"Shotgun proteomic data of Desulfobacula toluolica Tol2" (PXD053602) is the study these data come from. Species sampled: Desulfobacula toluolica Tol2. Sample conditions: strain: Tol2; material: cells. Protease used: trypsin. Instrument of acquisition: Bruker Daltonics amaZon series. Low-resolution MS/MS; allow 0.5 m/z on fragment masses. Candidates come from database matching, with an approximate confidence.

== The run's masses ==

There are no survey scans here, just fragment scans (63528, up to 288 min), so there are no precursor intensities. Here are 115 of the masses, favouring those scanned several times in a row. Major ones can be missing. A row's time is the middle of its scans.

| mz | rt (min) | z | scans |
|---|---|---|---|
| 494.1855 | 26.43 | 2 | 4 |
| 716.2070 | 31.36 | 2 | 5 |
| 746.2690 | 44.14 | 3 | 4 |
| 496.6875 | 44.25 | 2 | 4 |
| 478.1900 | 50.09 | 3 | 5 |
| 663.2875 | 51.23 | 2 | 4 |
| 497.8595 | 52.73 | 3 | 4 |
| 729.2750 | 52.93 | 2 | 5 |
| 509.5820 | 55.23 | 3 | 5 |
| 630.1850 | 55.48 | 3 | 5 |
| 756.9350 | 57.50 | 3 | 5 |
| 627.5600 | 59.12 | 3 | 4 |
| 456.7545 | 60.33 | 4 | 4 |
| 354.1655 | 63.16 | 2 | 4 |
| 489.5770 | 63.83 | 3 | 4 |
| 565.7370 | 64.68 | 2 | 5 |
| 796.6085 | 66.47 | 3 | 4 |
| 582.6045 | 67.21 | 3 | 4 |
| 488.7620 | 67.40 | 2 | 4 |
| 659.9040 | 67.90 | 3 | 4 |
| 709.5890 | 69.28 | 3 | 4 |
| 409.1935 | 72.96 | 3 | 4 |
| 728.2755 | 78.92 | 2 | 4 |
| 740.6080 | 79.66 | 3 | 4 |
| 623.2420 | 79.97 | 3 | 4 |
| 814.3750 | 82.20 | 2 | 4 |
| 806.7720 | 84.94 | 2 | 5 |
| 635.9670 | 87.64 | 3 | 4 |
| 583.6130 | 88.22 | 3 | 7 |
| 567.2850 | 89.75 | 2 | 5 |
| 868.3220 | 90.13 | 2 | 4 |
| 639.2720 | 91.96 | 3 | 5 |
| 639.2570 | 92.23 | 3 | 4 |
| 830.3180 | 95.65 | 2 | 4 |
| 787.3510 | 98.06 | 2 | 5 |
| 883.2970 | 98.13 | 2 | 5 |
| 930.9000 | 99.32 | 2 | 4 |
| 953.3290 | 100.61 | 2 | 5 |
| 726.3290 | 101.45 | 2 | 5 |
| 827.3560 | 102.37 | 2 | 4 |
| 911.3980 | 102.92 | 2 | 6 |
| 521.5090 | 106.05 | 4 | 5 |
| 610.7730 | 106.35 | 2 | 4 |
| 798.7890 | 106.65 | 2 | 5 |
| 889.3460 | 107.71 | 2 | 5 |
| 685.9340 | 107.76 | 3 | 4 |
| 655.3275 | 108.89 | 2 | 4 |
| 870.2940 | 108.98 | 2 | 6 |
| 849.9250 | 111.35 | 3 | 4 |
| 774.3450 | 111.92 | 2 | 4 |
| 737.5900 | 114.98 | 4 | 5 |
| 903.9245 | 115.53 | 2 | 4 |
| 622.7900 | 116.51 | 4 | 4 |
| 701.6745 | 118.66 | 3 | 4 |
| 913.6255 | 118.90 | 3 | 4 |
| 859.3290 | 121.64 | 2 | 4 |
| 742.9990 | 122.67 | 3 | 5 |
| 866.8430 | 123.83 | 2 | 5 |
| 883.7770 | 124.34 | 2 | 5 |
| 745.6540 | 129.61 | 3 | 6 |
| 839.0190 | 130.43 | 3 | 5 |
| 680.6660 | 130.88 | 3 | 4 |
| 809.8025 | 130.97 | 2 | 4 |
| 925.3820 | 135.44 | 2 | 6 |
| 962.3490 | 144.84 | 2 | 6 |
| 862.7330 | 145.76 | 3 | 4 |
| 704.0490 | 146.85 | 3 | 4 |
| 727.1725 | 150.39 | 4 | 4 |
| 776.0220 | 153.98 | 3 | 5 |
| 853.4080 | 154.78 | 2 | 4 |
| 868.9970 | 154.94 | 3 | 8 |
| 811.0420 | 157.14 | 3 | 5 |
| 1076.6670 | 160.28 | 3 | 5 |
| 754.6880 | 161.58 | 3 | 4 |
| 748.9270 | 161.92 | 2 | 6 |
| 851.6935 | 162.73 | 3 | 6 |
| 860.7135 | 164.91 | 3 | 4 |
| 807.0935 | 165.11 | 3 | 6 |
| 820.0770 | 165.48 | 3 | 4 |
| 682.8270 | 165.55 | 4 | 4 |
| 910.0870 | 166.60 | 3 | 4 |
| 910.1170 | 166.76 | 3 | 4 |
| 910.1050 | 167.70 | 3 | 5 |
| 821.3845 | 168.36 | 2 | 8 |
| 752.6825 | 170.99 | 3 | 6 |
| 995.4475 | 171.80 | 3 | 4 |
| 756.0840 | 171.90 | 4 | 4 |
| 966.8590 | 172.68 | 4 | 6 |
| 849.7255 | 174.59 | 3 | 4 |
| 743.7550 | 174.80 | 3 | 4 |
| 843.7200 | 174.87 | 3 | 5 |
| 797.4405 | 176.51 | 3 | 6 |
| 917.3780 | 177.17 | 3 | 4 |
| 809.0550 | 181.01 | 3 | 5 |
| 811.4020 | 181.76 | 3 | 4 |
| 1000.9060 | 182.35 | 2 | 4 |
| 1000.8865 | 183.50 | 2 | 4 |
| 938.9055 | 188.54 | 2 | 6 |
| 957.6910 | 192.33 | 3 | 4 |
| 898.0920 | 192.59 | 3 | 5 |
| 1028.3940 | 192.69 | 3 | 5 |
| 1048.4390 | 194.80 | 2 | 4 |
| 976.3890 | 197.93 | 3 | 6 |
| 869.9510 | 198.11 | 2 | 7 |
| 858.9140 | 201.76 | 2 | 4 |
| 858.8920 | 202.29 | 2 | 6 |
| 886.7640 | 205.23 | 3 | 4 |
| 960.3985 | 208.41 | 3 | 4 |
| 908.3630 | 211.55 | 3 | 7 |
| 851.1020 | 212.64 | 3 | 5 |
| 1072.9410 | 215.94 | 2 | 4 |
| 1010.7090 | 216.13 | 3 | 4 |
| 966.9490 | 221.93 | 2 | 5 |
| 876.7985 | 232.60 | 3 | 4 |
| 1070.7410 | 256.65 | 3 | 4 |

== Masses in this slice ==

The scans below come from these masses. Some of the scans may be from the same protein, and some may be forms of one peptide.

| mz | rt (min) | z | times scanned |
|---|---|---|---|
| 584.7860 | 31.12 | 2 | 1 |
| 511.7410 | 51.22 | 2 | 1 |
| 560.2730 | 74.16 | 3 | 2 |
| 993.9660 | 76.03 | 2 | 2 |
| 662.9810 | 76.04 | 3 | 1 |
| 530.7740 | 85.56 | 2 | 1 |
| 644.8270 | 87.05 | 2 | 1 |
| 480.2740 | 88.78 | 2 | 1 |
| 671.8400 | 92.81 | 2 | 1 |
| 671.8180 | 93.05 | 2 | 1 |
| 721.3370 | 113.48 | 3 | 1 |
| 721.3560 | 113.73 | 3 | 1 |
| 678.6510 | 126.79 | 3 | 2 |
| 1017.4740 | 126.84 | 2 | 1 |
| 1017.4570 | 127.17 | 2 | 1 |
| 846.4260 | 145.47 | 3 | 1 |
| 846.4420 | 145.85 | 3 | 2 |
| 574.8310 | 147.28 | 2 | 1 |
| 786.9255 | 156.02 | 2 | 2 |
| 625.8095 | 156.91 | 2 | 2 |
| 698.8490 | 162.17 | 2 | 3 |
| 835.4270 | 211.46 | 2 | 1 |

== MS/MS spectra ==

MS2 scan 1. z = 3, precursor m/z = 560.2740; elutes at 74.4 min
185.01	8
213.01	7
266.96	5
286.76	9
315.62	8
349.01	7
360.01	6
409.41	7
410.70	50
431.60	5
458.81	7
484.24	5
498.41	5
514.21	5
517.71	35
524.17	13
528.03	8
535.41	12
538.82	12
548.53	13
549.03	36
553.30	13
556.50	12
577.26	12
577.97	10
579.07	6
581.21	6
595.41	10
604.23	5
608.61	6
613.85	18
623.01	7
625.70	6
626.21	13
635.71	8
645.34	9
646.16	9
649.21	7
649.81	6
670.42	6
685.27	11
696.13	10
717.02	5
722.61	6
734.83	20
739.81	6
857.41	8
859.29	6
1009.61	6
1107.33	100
Peak assignments:
286.76: y4^2
410.70: y6^2
517.71: y8^2
613.85: b11-18^2
623.01: b11^2
626.21: y10^2
645.34: b6
696.13: b12^2
859.29: b8
1107.33: b10
Match: GQDKTDVDTFHFLR
Probability correct: 0.95

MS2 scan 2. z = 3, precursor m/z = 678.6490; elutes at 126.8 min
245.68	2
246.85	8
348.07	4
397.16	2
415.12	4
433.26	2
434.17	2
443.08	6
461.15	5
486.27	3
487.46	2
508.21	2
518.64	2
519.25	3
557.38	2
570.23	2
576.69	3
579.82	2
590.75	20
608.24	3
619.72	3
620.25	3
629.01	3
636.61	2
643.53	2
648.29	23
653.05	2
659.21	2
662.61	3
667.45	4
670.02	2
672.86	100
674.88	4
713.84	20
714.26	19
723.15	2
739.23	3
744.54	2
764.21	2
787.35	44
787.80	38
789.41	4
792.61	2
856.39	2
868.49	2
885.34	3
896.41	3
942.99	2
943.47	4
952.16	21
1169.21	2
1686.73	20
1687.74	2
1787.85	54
Peak assignments:
348.07: b3
434.17: y7^2
443.08: b4-18
461.15: b4
590.75: y16-18^3
608.24: b5
620.25: y11^2
648.29: y12^2
672.86: precursor-18^3
713.84: y13^2
739.23: b6
787.35: y14^2
885.34: y16-18^2
942.99: y17-18^2
952.16: y17^2
1686.73: y15
1687.74: y15 13C
1787.85: y16
Match: MDTLFMGSDGIKDDTFIK
Probability correct: 0.99

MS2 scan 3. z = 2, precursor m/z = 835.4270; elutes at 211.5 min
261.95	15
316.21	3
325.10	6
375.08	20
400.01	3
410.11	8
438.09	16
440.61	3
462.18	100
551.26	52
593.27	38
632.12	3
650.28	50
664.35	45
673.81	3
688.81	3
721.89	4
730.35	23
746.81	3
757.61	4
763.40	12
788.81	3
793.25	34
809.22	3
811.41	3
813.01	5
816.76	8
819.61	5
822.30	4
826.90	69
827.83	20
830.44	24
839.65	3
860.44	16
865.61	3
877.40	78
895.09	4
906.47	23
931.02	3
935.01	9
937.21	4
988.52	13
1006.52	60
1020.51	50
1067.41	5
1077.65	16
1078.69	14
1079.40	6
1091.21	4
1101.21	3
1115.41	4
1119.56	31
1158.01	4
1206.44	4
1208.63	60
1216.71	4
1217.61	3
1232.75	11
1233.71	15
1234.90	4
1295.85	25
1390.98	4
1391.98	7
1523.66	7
Peak assignments:
261.95: y2
325.10: b3
375.08: y3
410.11: a4
438.09: b4
462.18: y4
551.26: b5
593.27: y5
650.28: y6
664.35: b6
730.35: y13^2
763.40: y7
860.44: y8-17
877.40: y8
988.52: y9-18
1006.52: y9
1020.51: b9
1077.65: b10
1119.56: y10
1208.63: b11
1232.75: y11
1523.66: b14
Match: [Gln->pyro-Glu]-QVNILLENLGMSLDK
Probability correct: 0.99

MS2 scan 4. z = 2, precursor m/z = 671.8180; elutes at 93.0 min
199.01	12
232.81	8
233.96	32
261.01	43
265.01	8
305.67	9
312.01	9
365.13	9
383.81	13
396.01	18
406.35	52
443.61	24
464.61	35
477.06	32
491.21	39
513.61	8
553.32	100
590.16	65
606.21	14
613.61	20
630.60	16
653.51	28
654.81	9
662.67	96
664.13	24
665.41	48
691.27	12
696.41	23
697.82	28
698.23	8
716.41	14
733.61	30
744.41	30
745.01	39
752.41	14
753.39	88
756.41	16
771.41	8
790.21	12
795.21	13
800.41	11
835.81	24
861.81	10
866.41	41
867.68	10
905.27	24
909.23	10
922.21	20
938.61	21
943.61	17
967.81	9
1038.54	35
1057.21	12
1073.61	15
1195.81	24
Peak assignments:
233.96: y2
261.01: b2
406.35: y4
477.06: b4
553.32: y5
590.16: b5
606.21: y11^2
662.67: precursor-18^2
691.27: b6
753.39: y7
790.21: b7
866.41: y8
1038.54: b9
Match: MEDTLTVFTASK
Probability correct: 0.99

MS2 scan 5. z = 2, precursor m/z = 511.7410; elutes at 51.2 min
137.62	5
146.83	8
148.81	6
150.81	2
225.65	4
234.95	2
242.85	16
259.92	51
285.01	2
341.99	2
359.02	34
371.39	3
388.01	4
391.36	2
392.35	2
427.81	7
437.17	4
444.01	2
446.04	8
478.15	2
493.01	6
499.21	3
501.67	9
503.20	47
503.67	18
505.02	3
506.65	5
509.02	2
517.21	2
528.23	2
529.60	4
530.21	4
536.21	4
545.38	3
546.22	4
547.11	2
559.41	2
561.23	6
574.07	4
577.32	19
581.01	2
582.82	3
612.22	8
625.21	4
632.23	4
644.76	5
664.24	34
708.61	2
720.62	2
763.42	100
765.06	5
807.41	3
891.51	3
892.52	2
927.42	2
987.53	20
Peak assignments:
146.83: y1
242.85: b2-17
259.92: b2 or y2
341.99: b3-17
359.02: b3
446.04: b4
503.67: precursor-17^2
577.32: y5
632.23: b6
664.24: y6
763.42: y7
891.51: y8
Match: MQVSGEMLK
Probability correct: 0.99

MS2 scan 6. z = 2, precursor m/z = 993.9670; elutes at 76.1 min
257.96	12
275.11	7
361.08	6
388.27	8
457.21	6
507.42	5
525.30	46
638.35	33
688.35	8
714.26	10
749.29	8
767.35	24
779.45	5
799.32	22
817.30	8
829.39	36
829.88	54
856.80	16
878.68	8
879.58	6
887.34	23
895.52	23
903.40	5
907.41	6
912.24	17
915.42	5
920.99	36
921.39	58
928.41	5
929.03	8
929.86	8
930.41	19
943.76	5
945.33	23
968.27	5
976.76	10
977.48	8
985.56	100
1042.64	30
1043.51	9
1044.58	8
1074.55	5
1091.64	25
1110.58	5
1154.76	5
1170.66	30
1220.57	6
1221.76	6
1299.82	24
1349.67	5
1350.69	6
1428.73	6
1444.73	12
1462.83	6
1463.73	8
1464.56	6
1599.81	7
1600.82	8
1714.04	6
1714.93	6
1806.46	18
Peak assignments:
275.11: y2
388.27: y3
507.42: y4-18
525.30: y4
638.35: y5
688.35: b6
714.26: y11^2
749.29: y6-18
767.35: y6
799.32: b7-18
817.30: b7
829.88: y13^2
856.80: b14^2
887.34: y14^2
895.52: y7
921.39: b15^2
928.41: b8-17
945.33: b8
1042.64: y8
1043.51: y8 13C
1074.55: b9-18
1170.66: y9
1220.57: b10
1221.76: b10 13C
1299.82: y10
1349.67: b11
1444.73: b12-18
1462.83: b12
1599.81: b13
1600.82: b13 13C
Match: LTDTEQEQFQELHLQK
Probability correct: 0.99

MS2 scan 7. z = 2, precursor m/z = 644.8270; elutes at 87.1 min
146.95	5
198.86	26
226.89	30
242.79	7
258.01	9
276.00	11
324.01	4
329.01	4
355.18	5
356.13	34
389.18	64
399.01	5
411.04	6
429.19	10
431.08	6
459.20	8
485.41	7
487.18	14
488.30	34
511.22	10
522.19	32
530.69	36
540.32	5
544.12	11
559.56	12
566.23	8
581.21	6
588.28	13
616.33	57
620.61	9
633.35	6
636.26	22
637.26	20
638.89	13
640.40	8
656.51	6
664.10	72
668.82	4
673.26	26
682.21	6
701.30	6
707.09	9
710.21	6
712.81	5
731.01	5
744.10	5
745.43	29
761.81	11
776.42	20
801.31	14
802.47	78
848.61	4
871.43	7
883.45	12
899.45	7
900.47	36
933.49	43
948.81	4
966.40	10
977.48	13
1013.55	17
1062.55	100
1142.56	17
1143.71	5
Peak assignments:
146.95: y1
276.00: y2
356.13: b3
389.18: y3
459.20: a4
487.18: b4
488.30: y4
544.12: b5
588.28: y11^2
616.33: y6
673.26: b6
745.43: y7
801.31: b8
802.47: y8
900.47: b9
933.49: y9
1013.55: b10
1062.55: y10
1142.56: b11
1143.71: b11 13C
Match: ILEMGEGAVLEK
Probability correct: 0.99

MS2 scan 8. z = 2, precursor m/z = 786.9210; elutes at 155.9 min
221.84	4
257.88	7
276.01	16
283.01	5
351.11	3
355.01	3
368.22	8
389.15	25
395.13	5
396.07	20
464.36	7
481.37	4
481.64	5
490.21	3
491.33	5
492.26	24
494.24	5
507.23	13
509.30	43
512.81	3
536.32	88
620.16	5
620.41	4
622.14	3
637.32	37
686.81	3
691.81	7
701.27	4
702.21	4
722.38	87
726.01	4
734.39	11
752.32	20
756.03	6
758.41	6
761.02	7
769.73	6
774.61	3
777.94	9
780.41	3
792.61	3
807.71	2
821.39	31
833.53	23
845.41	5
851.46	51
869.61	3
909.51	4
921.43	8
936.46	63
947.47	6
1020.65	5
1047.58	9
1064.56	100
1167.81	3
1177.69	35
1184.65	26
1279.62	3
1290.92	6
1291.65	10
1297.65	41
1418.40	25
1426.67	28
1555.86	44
Peak assignments:
276.01: y2
283.01: b3
368.22: a4
389.15: y3
396.07: b4
481.37: a5
491.33: b5-18
492.26: b5-17
509.30: b5
536.32: y4
620.41: b6-17
637.32: b6
722.38: y5
734.39: b7-18
752.32: b7
758.41: y12^2
777.94: precursor-18^2
821.39: y6
833.53: b8-18
851.46: b8
936.46: y7
1064.56: y8
1177.69: y9
1184.65: b10
1279.62: b11-18
1297.65: b11
1426.67: b12
Match: GPQLLQDVWFLEK
Probability correct: 0.99

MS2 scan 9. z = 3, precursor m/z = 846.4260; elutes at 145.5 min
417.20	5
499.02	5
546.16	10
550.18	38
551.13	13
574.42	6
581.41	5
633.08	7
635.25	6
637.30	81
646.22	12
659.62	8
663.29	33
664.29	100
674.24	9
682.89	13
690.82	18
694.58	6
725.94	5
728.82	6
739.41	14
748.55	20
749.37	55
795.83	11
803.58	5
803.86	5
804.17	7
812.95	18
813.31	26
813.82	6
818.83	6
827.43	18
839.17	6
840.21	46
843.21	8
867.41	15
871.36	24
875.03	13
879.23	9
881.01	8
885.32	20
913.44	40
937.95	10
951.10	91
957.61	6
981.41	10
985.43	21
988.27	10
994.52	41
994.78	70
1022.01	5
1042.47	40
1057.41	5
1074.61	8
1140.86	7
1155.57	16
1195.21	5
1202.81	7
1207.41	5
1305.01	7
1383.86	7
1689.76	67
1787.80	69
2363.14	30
Peak assignments:
417.20: b4
546.16: b5
550.18: y4
551.13: y4 13C
637.30: y5
646.22: a6
663.29: b17^3
674.24: b6
682.89: b12-18^2
690.82: y11-17^2 or y11-18^2
739.41: b13-18^2
748.55: b13^2
804.17: b14-18^2
813.31: b14^2
871.36: a8
885.32: b15-18^2
913.44: y7
951.10: b16^2
985.43: b17-18^2
988.27: y16-17^2
994.78: b17^2
1042.47: y8
1155.57: y9
2363.14: b20
Match: MITAEQKPLKEIIEYISPYDR
Probability correct: 0.99

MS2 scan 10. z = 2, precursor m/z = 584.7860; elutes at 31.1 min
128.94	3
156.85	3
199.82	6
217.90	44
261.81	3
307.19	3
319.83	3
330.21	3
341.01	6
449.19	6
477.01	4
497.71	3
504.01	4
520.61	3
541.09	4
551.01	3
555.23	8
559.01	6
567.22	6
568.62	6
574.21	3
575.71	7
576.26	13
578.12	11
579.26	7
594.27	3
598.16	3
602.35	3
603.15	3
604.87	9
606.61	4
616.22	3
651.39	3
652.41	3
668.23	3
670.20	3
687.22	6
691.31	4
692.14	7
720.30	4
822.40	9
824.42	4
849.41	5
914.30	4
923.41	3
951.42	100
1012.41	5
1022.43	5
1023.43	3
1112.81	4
Peak assignments:
217.90: y2
330.21: y3-17
449.19: b3
574.21: y5-17
575.71: precursor-18^2
578.12: b4
691.31: b5
720.30: y6
822.40: b6
849.41: y7
923.41: a7
951.42: b7
1012.41: y8
1022.43: b8
1023.43: b8 13C
Match: RYEEIMEAK
Probability correct: 0.99

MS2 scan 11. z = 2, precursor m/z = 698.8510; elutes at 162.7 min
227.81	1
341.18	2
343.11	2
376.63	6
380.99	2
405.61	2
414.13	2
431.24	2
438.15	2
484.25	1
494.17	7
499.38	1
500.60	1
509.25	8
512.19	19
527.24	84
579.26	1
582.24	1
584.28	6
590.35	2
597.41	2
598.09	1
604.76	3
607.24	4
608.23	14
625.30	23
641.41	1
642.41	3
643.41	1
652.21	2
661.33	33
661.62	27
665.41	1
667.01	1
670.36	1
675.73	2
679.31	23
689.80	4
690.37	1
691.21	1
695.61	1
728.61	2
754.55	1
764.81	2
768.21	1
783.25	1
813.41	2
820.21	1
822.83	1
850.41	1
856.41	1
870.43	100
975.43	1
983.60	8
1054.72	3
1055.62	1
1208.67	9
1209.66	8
Peak assignments:
414.13: b5
509.25: b6-18
527.24: b6
584.28: b7
625.30: y6-18
679.31: b8-18
689.80: precursor-18^2
870.43: y9
983.60: y10
1054.72: y11
1055.62: y11 13C
1208.67: b13
1209.66: b13 13C
Match: GVADAIGIGPDEILG
Probability correct: 0.99

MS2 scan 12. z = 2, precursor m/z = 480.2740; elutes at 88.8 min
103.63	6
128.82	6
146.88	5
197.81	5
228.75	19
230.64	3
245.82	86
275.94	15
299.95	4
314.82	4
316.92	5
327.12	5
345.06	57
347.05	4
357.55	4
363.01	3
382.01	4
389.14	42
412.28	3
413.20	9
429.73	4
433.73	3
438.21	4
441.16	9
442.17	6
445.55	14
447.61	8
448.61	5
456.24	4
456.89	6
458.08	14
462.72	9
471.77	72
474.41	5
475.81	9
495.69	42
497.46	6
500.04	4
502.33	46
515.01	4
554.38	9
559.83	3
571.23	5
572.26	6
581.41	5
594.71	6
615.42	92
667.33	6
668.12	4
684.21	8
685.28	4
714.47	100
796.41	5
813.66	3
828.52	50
Peak assignments:
146.88: y1
228.75: b2-17
245.82: b2
275.94: y2
327.12: b3-18
345.06: b3
389.14: y3
441.16: b4-17
458.08: b4
502.33: y4
554.38: b5-17
571.23: b5
615.42: y5
667.33: b6-17
684.21: b6
685.28: b6 13C
714.47: y6
796.41: b7-17
828.52: y7
Match: MNVLLLEK
Probability correct: 0.99

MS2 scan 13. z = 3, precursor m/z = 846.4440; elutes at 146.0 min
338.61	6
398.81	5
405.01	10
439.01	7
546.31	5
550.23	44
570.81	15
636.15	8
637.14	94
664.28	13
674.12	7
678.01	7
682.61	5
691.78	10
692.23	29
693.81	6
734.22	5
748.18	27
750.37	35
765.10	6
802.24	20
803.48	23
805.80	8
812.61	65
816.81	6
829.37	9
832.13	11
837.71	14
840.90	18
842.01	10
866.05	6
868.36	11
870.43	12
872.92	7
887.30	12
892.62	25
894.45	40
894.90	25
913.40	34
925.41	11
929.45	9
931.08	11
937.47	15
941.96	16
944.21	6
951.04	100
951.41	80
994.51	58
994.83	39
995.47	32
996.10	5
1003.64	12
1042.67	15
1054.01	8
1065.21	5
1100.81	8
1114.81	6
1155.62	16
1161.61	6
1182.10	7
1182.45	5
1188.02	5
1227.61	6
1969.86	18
The same precursor as scan 9. Recurring here: that scan's b13^2, b16^2, b17^2, y4, y5, y7, y8 and y9.
Peak assignments:
546.31: b5
550.23: y4
570.81: b10^2
637.14: y5
674.12: b6
692.23: b12^2
748.18: b13^2
750.37: y6
765.10: y19^3
802.24: b7
812.61: b14^2
868.36: y14^2
894.45: b15^2
913.40: y7
941.96: b16-18^2
951.04: b16^2
994.51: b17^2
1042.67: y8
1155.62: y9
1182.10: b20^2
Match: MITAEQKPLKEIIEYISPYDR
Probability correct: 0.99

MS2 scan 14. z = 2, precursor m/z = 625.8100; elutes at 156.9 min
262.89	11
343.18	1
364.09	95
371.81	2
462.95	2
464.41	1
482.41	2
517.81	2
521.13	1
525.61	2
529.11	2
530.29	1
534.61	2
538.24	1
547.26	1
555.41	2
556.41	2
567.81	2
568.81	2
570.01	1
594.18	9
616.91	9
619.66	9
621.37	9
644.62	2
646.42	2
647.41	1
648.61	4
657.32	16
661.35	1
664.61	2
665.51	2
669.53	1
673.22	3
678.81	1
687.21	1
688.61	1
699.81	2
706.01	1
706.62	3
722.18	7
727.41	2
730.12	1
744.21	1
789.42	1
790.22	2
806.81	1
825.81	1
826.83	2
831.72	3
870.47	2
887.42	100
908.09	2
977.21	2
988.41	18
Peak assignments:
262.89: y2
364.09: y3
594.18: y5
616.91: precursor-18^2
657.32: b5
722.18: y6
887.42: b7
988.41: b8
Match: IQTWQMVTPF
Probability correct: 0.99

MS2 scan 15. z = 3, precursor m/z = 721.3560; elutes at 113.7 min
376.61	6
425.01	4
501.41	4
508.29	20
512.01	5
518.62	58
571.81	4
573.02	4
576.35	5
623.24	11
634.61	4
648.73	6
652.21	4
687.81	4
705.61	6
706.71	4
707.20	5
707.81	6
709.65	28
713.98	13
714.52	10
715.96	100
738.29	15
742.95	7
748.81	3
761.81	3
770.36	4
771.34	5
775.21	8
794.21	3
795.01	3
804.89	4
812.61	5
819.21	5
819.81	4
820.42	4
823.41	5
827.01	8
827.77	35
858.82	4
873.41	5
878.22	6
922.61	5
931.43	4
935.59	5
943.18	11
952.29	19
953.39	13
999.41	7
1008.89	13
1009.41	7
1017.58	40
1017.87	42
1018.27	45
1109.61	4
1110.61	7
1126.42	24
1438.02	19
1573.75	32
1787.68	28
Peak assignments:
508.29: y4
518.62: y9^2
576.35: y10^2
623.24: y5
713.98: y13^2
738.29: y6
770.36: b14^2
827.77: b15^2
952.29: y17^2 or b17^2
999.41: b18-18^2
1017.87: y18^2
1126.42: b10
1573.75: y14
1787.68: y16
Match: KMDTLFMGSDGIKDDTFIK
Probability correct: 0.99

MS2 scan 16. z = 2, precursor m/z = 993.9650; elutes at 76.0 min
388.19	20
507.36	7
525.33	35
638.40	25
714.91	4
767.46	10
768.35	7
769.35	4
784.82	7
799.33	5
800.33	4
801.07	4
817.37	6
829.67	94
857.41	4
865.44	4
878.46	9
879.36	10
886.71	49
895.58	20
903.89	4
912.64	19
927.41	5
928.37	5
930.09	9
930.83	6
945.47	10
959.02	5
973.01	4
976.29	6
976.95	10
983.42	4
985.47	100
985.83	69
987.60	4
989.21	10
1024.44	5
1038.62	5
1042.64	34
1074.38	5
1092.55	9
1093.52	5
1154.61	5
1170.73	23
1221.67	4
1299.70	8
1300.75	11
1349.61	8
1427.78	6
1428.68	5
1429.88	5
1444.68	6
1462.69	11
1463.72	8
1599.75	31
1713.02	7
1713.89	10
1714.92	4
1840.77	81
Same precursor as scan 6 and at about the same time. Shared peaks include scan 6's y4, y5, y6, y7, y8, y9, y10 and y13^2.
Peak assignments:
388.19: y3
507.36: y4-18
525.33: y4
638.40: y5
767.46: y6
799.33: b7-18
817.37: b7
829.67: y13^2
878.46: y7-17
886.71: y14^2
895.58: y7
927.41: b8-18
928.37: b8-17
945.47: b8
985.47: precursor-18^2
985.83: precursor-17^2
1042.64: y8
1074.38: b9-18
1092.55: b9
1093.52: b9 13C
1170.73: y9
1299.70: y10
1349.61: b11
1427.78: y11
1428.68: y11 13C
1444.68: b12-18
1462.69: b12
1463.72: b12 13C
1599.75: b13
1713.02: b14
1713.89: b14 13C
1840.77: b15
Match: LTDTEQEQFQELHLQK
Probability correct: 0.99

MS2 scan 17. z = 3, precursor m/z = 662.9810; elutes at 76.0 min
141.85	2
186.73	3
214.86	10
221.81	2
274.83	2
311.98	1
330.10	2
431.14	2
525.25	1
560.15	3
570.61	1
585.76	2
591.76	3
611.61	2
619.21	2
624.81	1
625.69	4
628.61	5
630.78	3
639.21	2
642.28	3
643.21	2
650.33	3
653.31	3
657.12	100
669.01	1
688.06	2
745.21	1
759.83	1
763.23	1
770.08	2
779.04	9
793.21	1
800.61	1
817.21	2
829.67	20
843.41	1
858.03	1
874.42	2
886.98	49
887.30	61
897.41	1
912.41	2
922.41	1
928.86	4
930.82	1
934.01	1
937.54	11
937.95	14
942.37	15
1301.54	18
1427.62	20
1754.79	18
Same neutral mass as scan 6, at another charge and at about the same time. Recurring here: scan 6's y2, y13^2 and y14^2.
Peak assignments:
214.86: b2
274.83: y2
560.15: b5
585.76: y9^2
591.76: y14^3
650.33: y10^2
657.12: precursor-18^3
779.04: y12^2
829.67: y13^2
887.30: y14^2
937.95: y15^2
1427.62: y11
1754.79: y14-18
Match: LTDTEQEQFQELHLQK
Probability correct: 0.99

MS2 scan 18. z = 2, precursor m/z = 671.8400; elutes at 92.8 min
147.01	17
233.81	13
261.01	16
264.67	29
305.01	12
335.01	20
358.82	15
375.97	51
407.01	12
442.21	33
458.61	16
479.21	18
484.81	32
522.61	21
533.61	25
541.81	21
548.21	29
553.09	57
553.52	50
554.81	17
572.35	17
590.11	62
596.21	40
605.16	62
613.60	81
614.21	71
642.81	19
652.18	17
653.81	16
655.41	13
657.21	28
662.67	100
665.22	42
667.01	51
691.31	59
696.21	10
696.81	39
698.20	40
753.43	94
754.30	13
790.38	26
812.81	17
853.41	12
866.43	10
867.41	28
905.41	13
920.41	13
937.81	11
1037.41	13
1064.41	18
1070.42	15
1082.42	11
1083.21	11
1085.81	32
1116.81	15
The same precursor as scan 4 and at about the same time. The peaks in common include scan 4's b2, b5, b6, b7, y5, y7 and y8.
Peak assignments:
147.01: y1
261.01: b2
305.01: y3
375.97: b3
541.81: y10^2
553.09: y5
572.35: b5-18
590.11: b5
652.18: y6
662.67: precursor-18^2
691.31: b6
753.43: y7
754.30: y7 13C
790.38: b7
866.43: y8
1082.42: y10
Match: MEDTLTVFTASK
Probability correct: 0.99

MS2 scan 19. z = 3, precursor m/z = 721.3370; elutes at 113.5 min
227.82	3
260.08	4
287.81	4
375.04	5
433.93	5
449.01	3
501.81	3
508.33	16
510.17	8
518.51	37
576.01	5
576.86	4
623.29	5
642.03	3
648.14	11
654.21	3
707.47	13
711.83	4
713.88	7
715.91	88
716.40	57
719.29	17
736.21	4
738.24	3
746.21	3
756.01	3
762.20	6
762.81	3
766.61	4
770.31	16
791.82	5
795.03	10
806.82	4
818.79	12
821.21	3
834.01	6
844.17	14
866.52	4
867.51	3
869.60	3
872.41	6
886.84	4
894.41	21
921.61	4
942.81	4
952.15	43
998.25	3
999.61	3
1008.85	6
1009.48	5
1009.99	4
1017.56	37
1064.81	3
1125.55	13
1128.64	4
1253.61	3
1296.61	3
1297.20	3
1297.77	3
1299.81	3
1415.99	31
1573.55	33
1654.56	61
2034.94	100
The same precursor as scan 15 and at about the same time. The peaks in common include scan 15's b14^2, y4, y5, y6, y9^2, y13^2, y14 and y18^2.
Peak assignments:
375.04: b3
508.33: y4
518.51: y9^2
623.29: y5
648.14: y12^2
713.88: y13^2
719.29: b6-17
736.21: b6
738.24: y6
770.31: b14^2
818.79: b15-18^2
844.17: y15^2
866.52: y7
894.41: y16^2
952.15: y17^2 or b17^2
1017.56: y18^2
1296.61: b12
1573.55: y14
1654.56: b15
Match: KMDTLFMGSDGIKDDTFIK
Probability correct: 0.99

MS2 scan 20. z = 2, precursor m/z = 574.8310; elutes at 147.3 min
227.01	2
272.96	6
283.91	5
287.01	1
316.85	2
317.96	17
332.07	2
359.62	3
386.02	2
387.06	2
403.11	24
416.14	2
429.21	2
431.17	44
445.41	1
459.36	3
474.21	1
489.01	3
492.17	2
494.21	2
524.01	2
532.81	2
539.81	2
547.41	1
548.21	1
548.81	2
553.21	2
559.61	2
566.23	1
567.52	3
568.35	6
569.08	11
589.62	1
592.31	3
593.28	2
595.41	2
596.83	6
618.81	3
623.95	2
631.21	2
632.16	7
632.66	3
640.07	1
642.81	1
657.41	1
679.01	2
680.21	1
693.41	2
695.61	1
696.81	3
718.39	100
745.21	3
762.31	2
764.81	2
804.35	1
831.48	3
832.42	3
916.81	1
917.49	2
Peak assignments:
317.96: b3
359.62: y6^2
403.11: a4
431.17: b4
718.39: y6
831.48: y7
Match: FGLIPEFLGR
Probability correct: 0.95

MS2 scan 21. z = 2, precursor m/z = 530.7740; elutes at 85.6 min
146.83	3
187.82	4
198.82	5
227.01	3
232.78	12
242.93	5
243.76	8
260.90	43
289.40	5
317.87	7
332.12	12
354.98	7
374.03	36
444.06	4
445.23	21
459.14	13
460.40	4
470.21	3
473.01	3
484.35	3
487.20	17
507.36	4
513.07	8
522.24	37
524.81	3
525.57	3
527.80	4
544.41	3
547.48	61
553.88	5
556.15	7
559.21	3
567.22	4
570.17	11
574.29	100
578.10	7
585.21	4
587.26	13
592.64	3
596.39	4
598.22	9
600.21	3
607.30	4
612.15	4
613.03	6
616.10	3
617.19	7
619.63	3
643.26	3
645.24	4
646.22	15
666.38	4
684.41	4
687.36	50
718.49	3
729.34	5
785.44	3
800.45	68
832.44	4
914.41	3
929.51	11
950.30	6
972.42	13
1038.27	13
Peak assignments:
260.90: b2
332.12: y3
374.03: b3
445.23: y4
459.14: a4
487.20: b4
574.29: y5
598.22: b5-18
687.36: y6
729.34: b6
800.45: y7
914.41: b8
929.51: y8
Match: MELIELNAK
Probability correct: 0.99

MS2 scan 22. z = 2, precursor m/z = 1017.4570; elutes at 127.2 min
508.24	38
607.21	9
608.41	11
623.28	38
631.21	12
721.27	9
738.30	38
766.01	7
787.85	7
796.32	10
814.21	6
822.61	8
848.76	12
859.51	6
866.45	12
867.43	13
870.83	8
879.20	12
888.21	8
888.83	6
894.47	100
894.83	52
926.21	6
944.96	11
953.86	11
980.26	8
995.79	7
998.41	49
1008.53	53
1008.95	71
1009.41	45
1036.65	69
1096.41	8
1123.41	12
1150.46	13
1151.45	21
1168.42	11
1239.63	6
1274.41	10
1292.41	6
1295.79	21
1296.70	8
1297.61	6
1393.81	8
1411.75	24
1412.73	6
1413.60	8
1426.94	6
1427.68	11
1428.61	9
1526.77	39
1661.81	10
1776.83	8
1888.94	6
Relative to scan 19, this peptide measures about 128.09 Da lighter. Shared peaks include that scan's y4, y5, y6, y7 and y16^2. Moved by the same mass: that scan's b6 to 608.41 (b5 here), b12 to 1168.42 (b11 here), b15 to 1526.77 (b14 here).
Peak assignments:
508.24: y4
608.41: b5
623.28: y5
721.27: b6-18 or y6-17
738.30: y6
787.85: y14^2
796.32: b7
866.45: y7
894.47: y16^2
980.26: b9-18
998.41: b9
1008.95: precursor-18^2
1036.65: y9
1150.46: b11-18
1151.45: y10
1168.42: b11
1295.79: y12
1393.81: b13-18
1411.75: b13
1412.73: b13 13C
1426.94: y13
1526.77: b14
Match: MDTLFMGSDGIKDDTFIK
Probability correct: 0.99

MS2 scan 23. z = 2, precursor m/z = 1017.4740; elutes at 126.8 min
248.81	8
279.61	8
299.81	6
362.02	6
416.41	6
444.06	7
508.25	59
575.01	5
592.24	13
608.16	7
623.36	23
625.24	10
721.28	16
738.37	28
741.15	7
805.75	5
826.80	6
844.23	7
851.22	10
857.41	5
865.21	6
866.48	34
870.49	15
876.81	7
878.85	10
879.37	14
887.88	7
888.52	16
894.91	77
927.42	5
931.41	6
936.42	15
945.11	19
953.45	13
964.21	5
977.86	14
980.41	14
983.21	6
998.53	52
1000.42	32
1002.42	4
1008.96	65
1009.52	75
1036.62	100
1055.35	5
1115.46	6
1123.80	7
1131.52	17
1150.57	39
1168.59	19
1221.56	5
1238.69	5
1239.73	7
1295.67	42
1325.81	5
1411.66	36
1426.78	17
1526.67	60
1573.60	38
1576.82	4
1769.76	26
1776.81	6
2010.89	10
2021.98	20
Same precursor as scan 22 and at about the same time. Recurring here: scan 22's y4, y5, y6, y7, y9, y12, y13 and y16^2.
Peak assignments:
508.25: y4
608.16: b5
623.36: y5
721.28: b6-18
738.37: y6
844.23: y15^2
866.48: y7
878.85: b16-18^2
887.88: b16^2
894.91: y16^2
980.41: b9-18
998.53: b9
1008.96: precursor-18^2
1036.62: y9
1055.35: b10
1150.57: b11-18
1168.59: b11
1221.56: y11-17
1238.69: y11
1295.67: y12
1411.66: b13
1426.78: y13
1526.67: b14
1573.60: y14
Match: MDTLFMGSDGIKDDTFIK
Probability correct: 0.99

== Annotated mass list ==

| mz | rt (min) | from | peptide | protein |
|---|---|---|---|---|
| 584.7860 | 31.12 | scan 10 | RYEEIMEAK | Methylene-tetrahydrofolate reductase C-terminal-like domain-containing protein (K0NIF4) |
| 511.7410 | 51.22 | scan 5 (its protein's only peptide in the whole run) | MQVSGEMLK | padX1 (rests on one peptide) |
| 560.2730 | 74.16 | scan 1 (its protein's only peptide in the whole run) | GQDKTDVDTFHFLR | Predicted coenzyme F420 hydrogenase/dehydrogenase, beta subunit (K0NH74) (rests on one peptide) |
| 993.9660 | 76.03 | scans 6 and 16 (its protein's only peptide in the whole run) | LTDTEQEQFQELHLQK | fwdE2 (rests on one peptide) |
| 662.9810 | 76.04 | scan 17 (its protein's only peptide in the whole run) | LTDTEQEQFQELHLQK | fwdE2 (rests on one peptide) |
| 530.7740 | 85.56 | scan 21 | MELIELNAK | rplY |
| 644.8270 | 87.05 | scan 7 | ILEMGEGAVLEK | pccB |
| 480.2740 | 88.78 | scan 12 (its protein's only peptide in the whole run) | MNVLLLEK | trxB (rests on one peptide) |
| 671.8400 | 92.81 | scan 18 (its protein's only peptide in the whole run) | MEDTLTVFTASK | Two component system response regulator (K0N4P8) (rests on one peptide) |
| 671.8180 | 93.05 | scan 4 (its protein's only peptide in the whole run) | MEDTLTVFTASK | Two component system response regulator (K0N4P8) (rests on one peptide) |
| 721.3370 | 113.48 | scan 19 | KMDTLFMGSDGIKDDTFIK | livJ |
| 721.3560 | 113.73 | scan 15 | KMDTLFMGSDGIKDDTFIK | livJ |
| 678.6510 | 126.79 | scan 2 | MDTLFMGSDGIKDDTFIK | livJ |
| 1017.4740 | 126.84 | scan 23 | MDTLFMGSDGIKDDTFIK | livJ |
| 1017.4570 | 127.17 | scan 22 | MDTLFMGSDGIKDDTFIK | livJ |
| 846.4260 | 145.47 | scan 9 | MITAEQKPLKEIIEYISPYDR | Methylene-tetrahydrofolate reductase C-terminal-like domain-containing protein (K0NIF4) |
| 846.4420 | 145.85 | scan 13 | MITAEQKPLKEIIEYISPYDR | Methylene-tetrahydrofolate reductase C-terminal-like domain-containing protein (K0NIF4) |
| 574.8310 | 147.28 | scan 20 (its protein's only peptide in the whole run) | FGLIPEFLGR | clpX (rests on one peptide) |
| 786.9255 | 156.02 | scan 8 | GPQLLQDVWFLEK | katA |
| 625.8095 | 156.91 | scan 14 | IQTWQMVTPF | had |
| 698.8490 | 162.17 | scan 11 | GVADAIGIGPDEILG | katA |
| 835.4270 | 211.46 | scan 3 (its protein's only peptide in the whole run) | [Gln->pyro-Glu]-QVNILLENLGMSLDK | cdhD (rests on one peptide) |

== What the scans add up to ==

- Scans 2, 15, 19, 22 and 23: 2 peptides of LivJ: Leu/Ile/Val-binding protein (livJ, K0NFE1). These scans cover residues 268-286 of its 396 residues.
- Scans 8 and 11: 2 peptides of Catalase (katA, K0NFC6). These scans cover residues 28-40 and 471-485 of its 485 residues.
- Scans 9, 10 and 13: 2 peptides of Methylene-tetrahydrofolate reductase C-terminal-like domain-containing protein (TOL2_C25710, K0NIF4). These scans cover residues 1-21 and 194-202 of its 222 residues.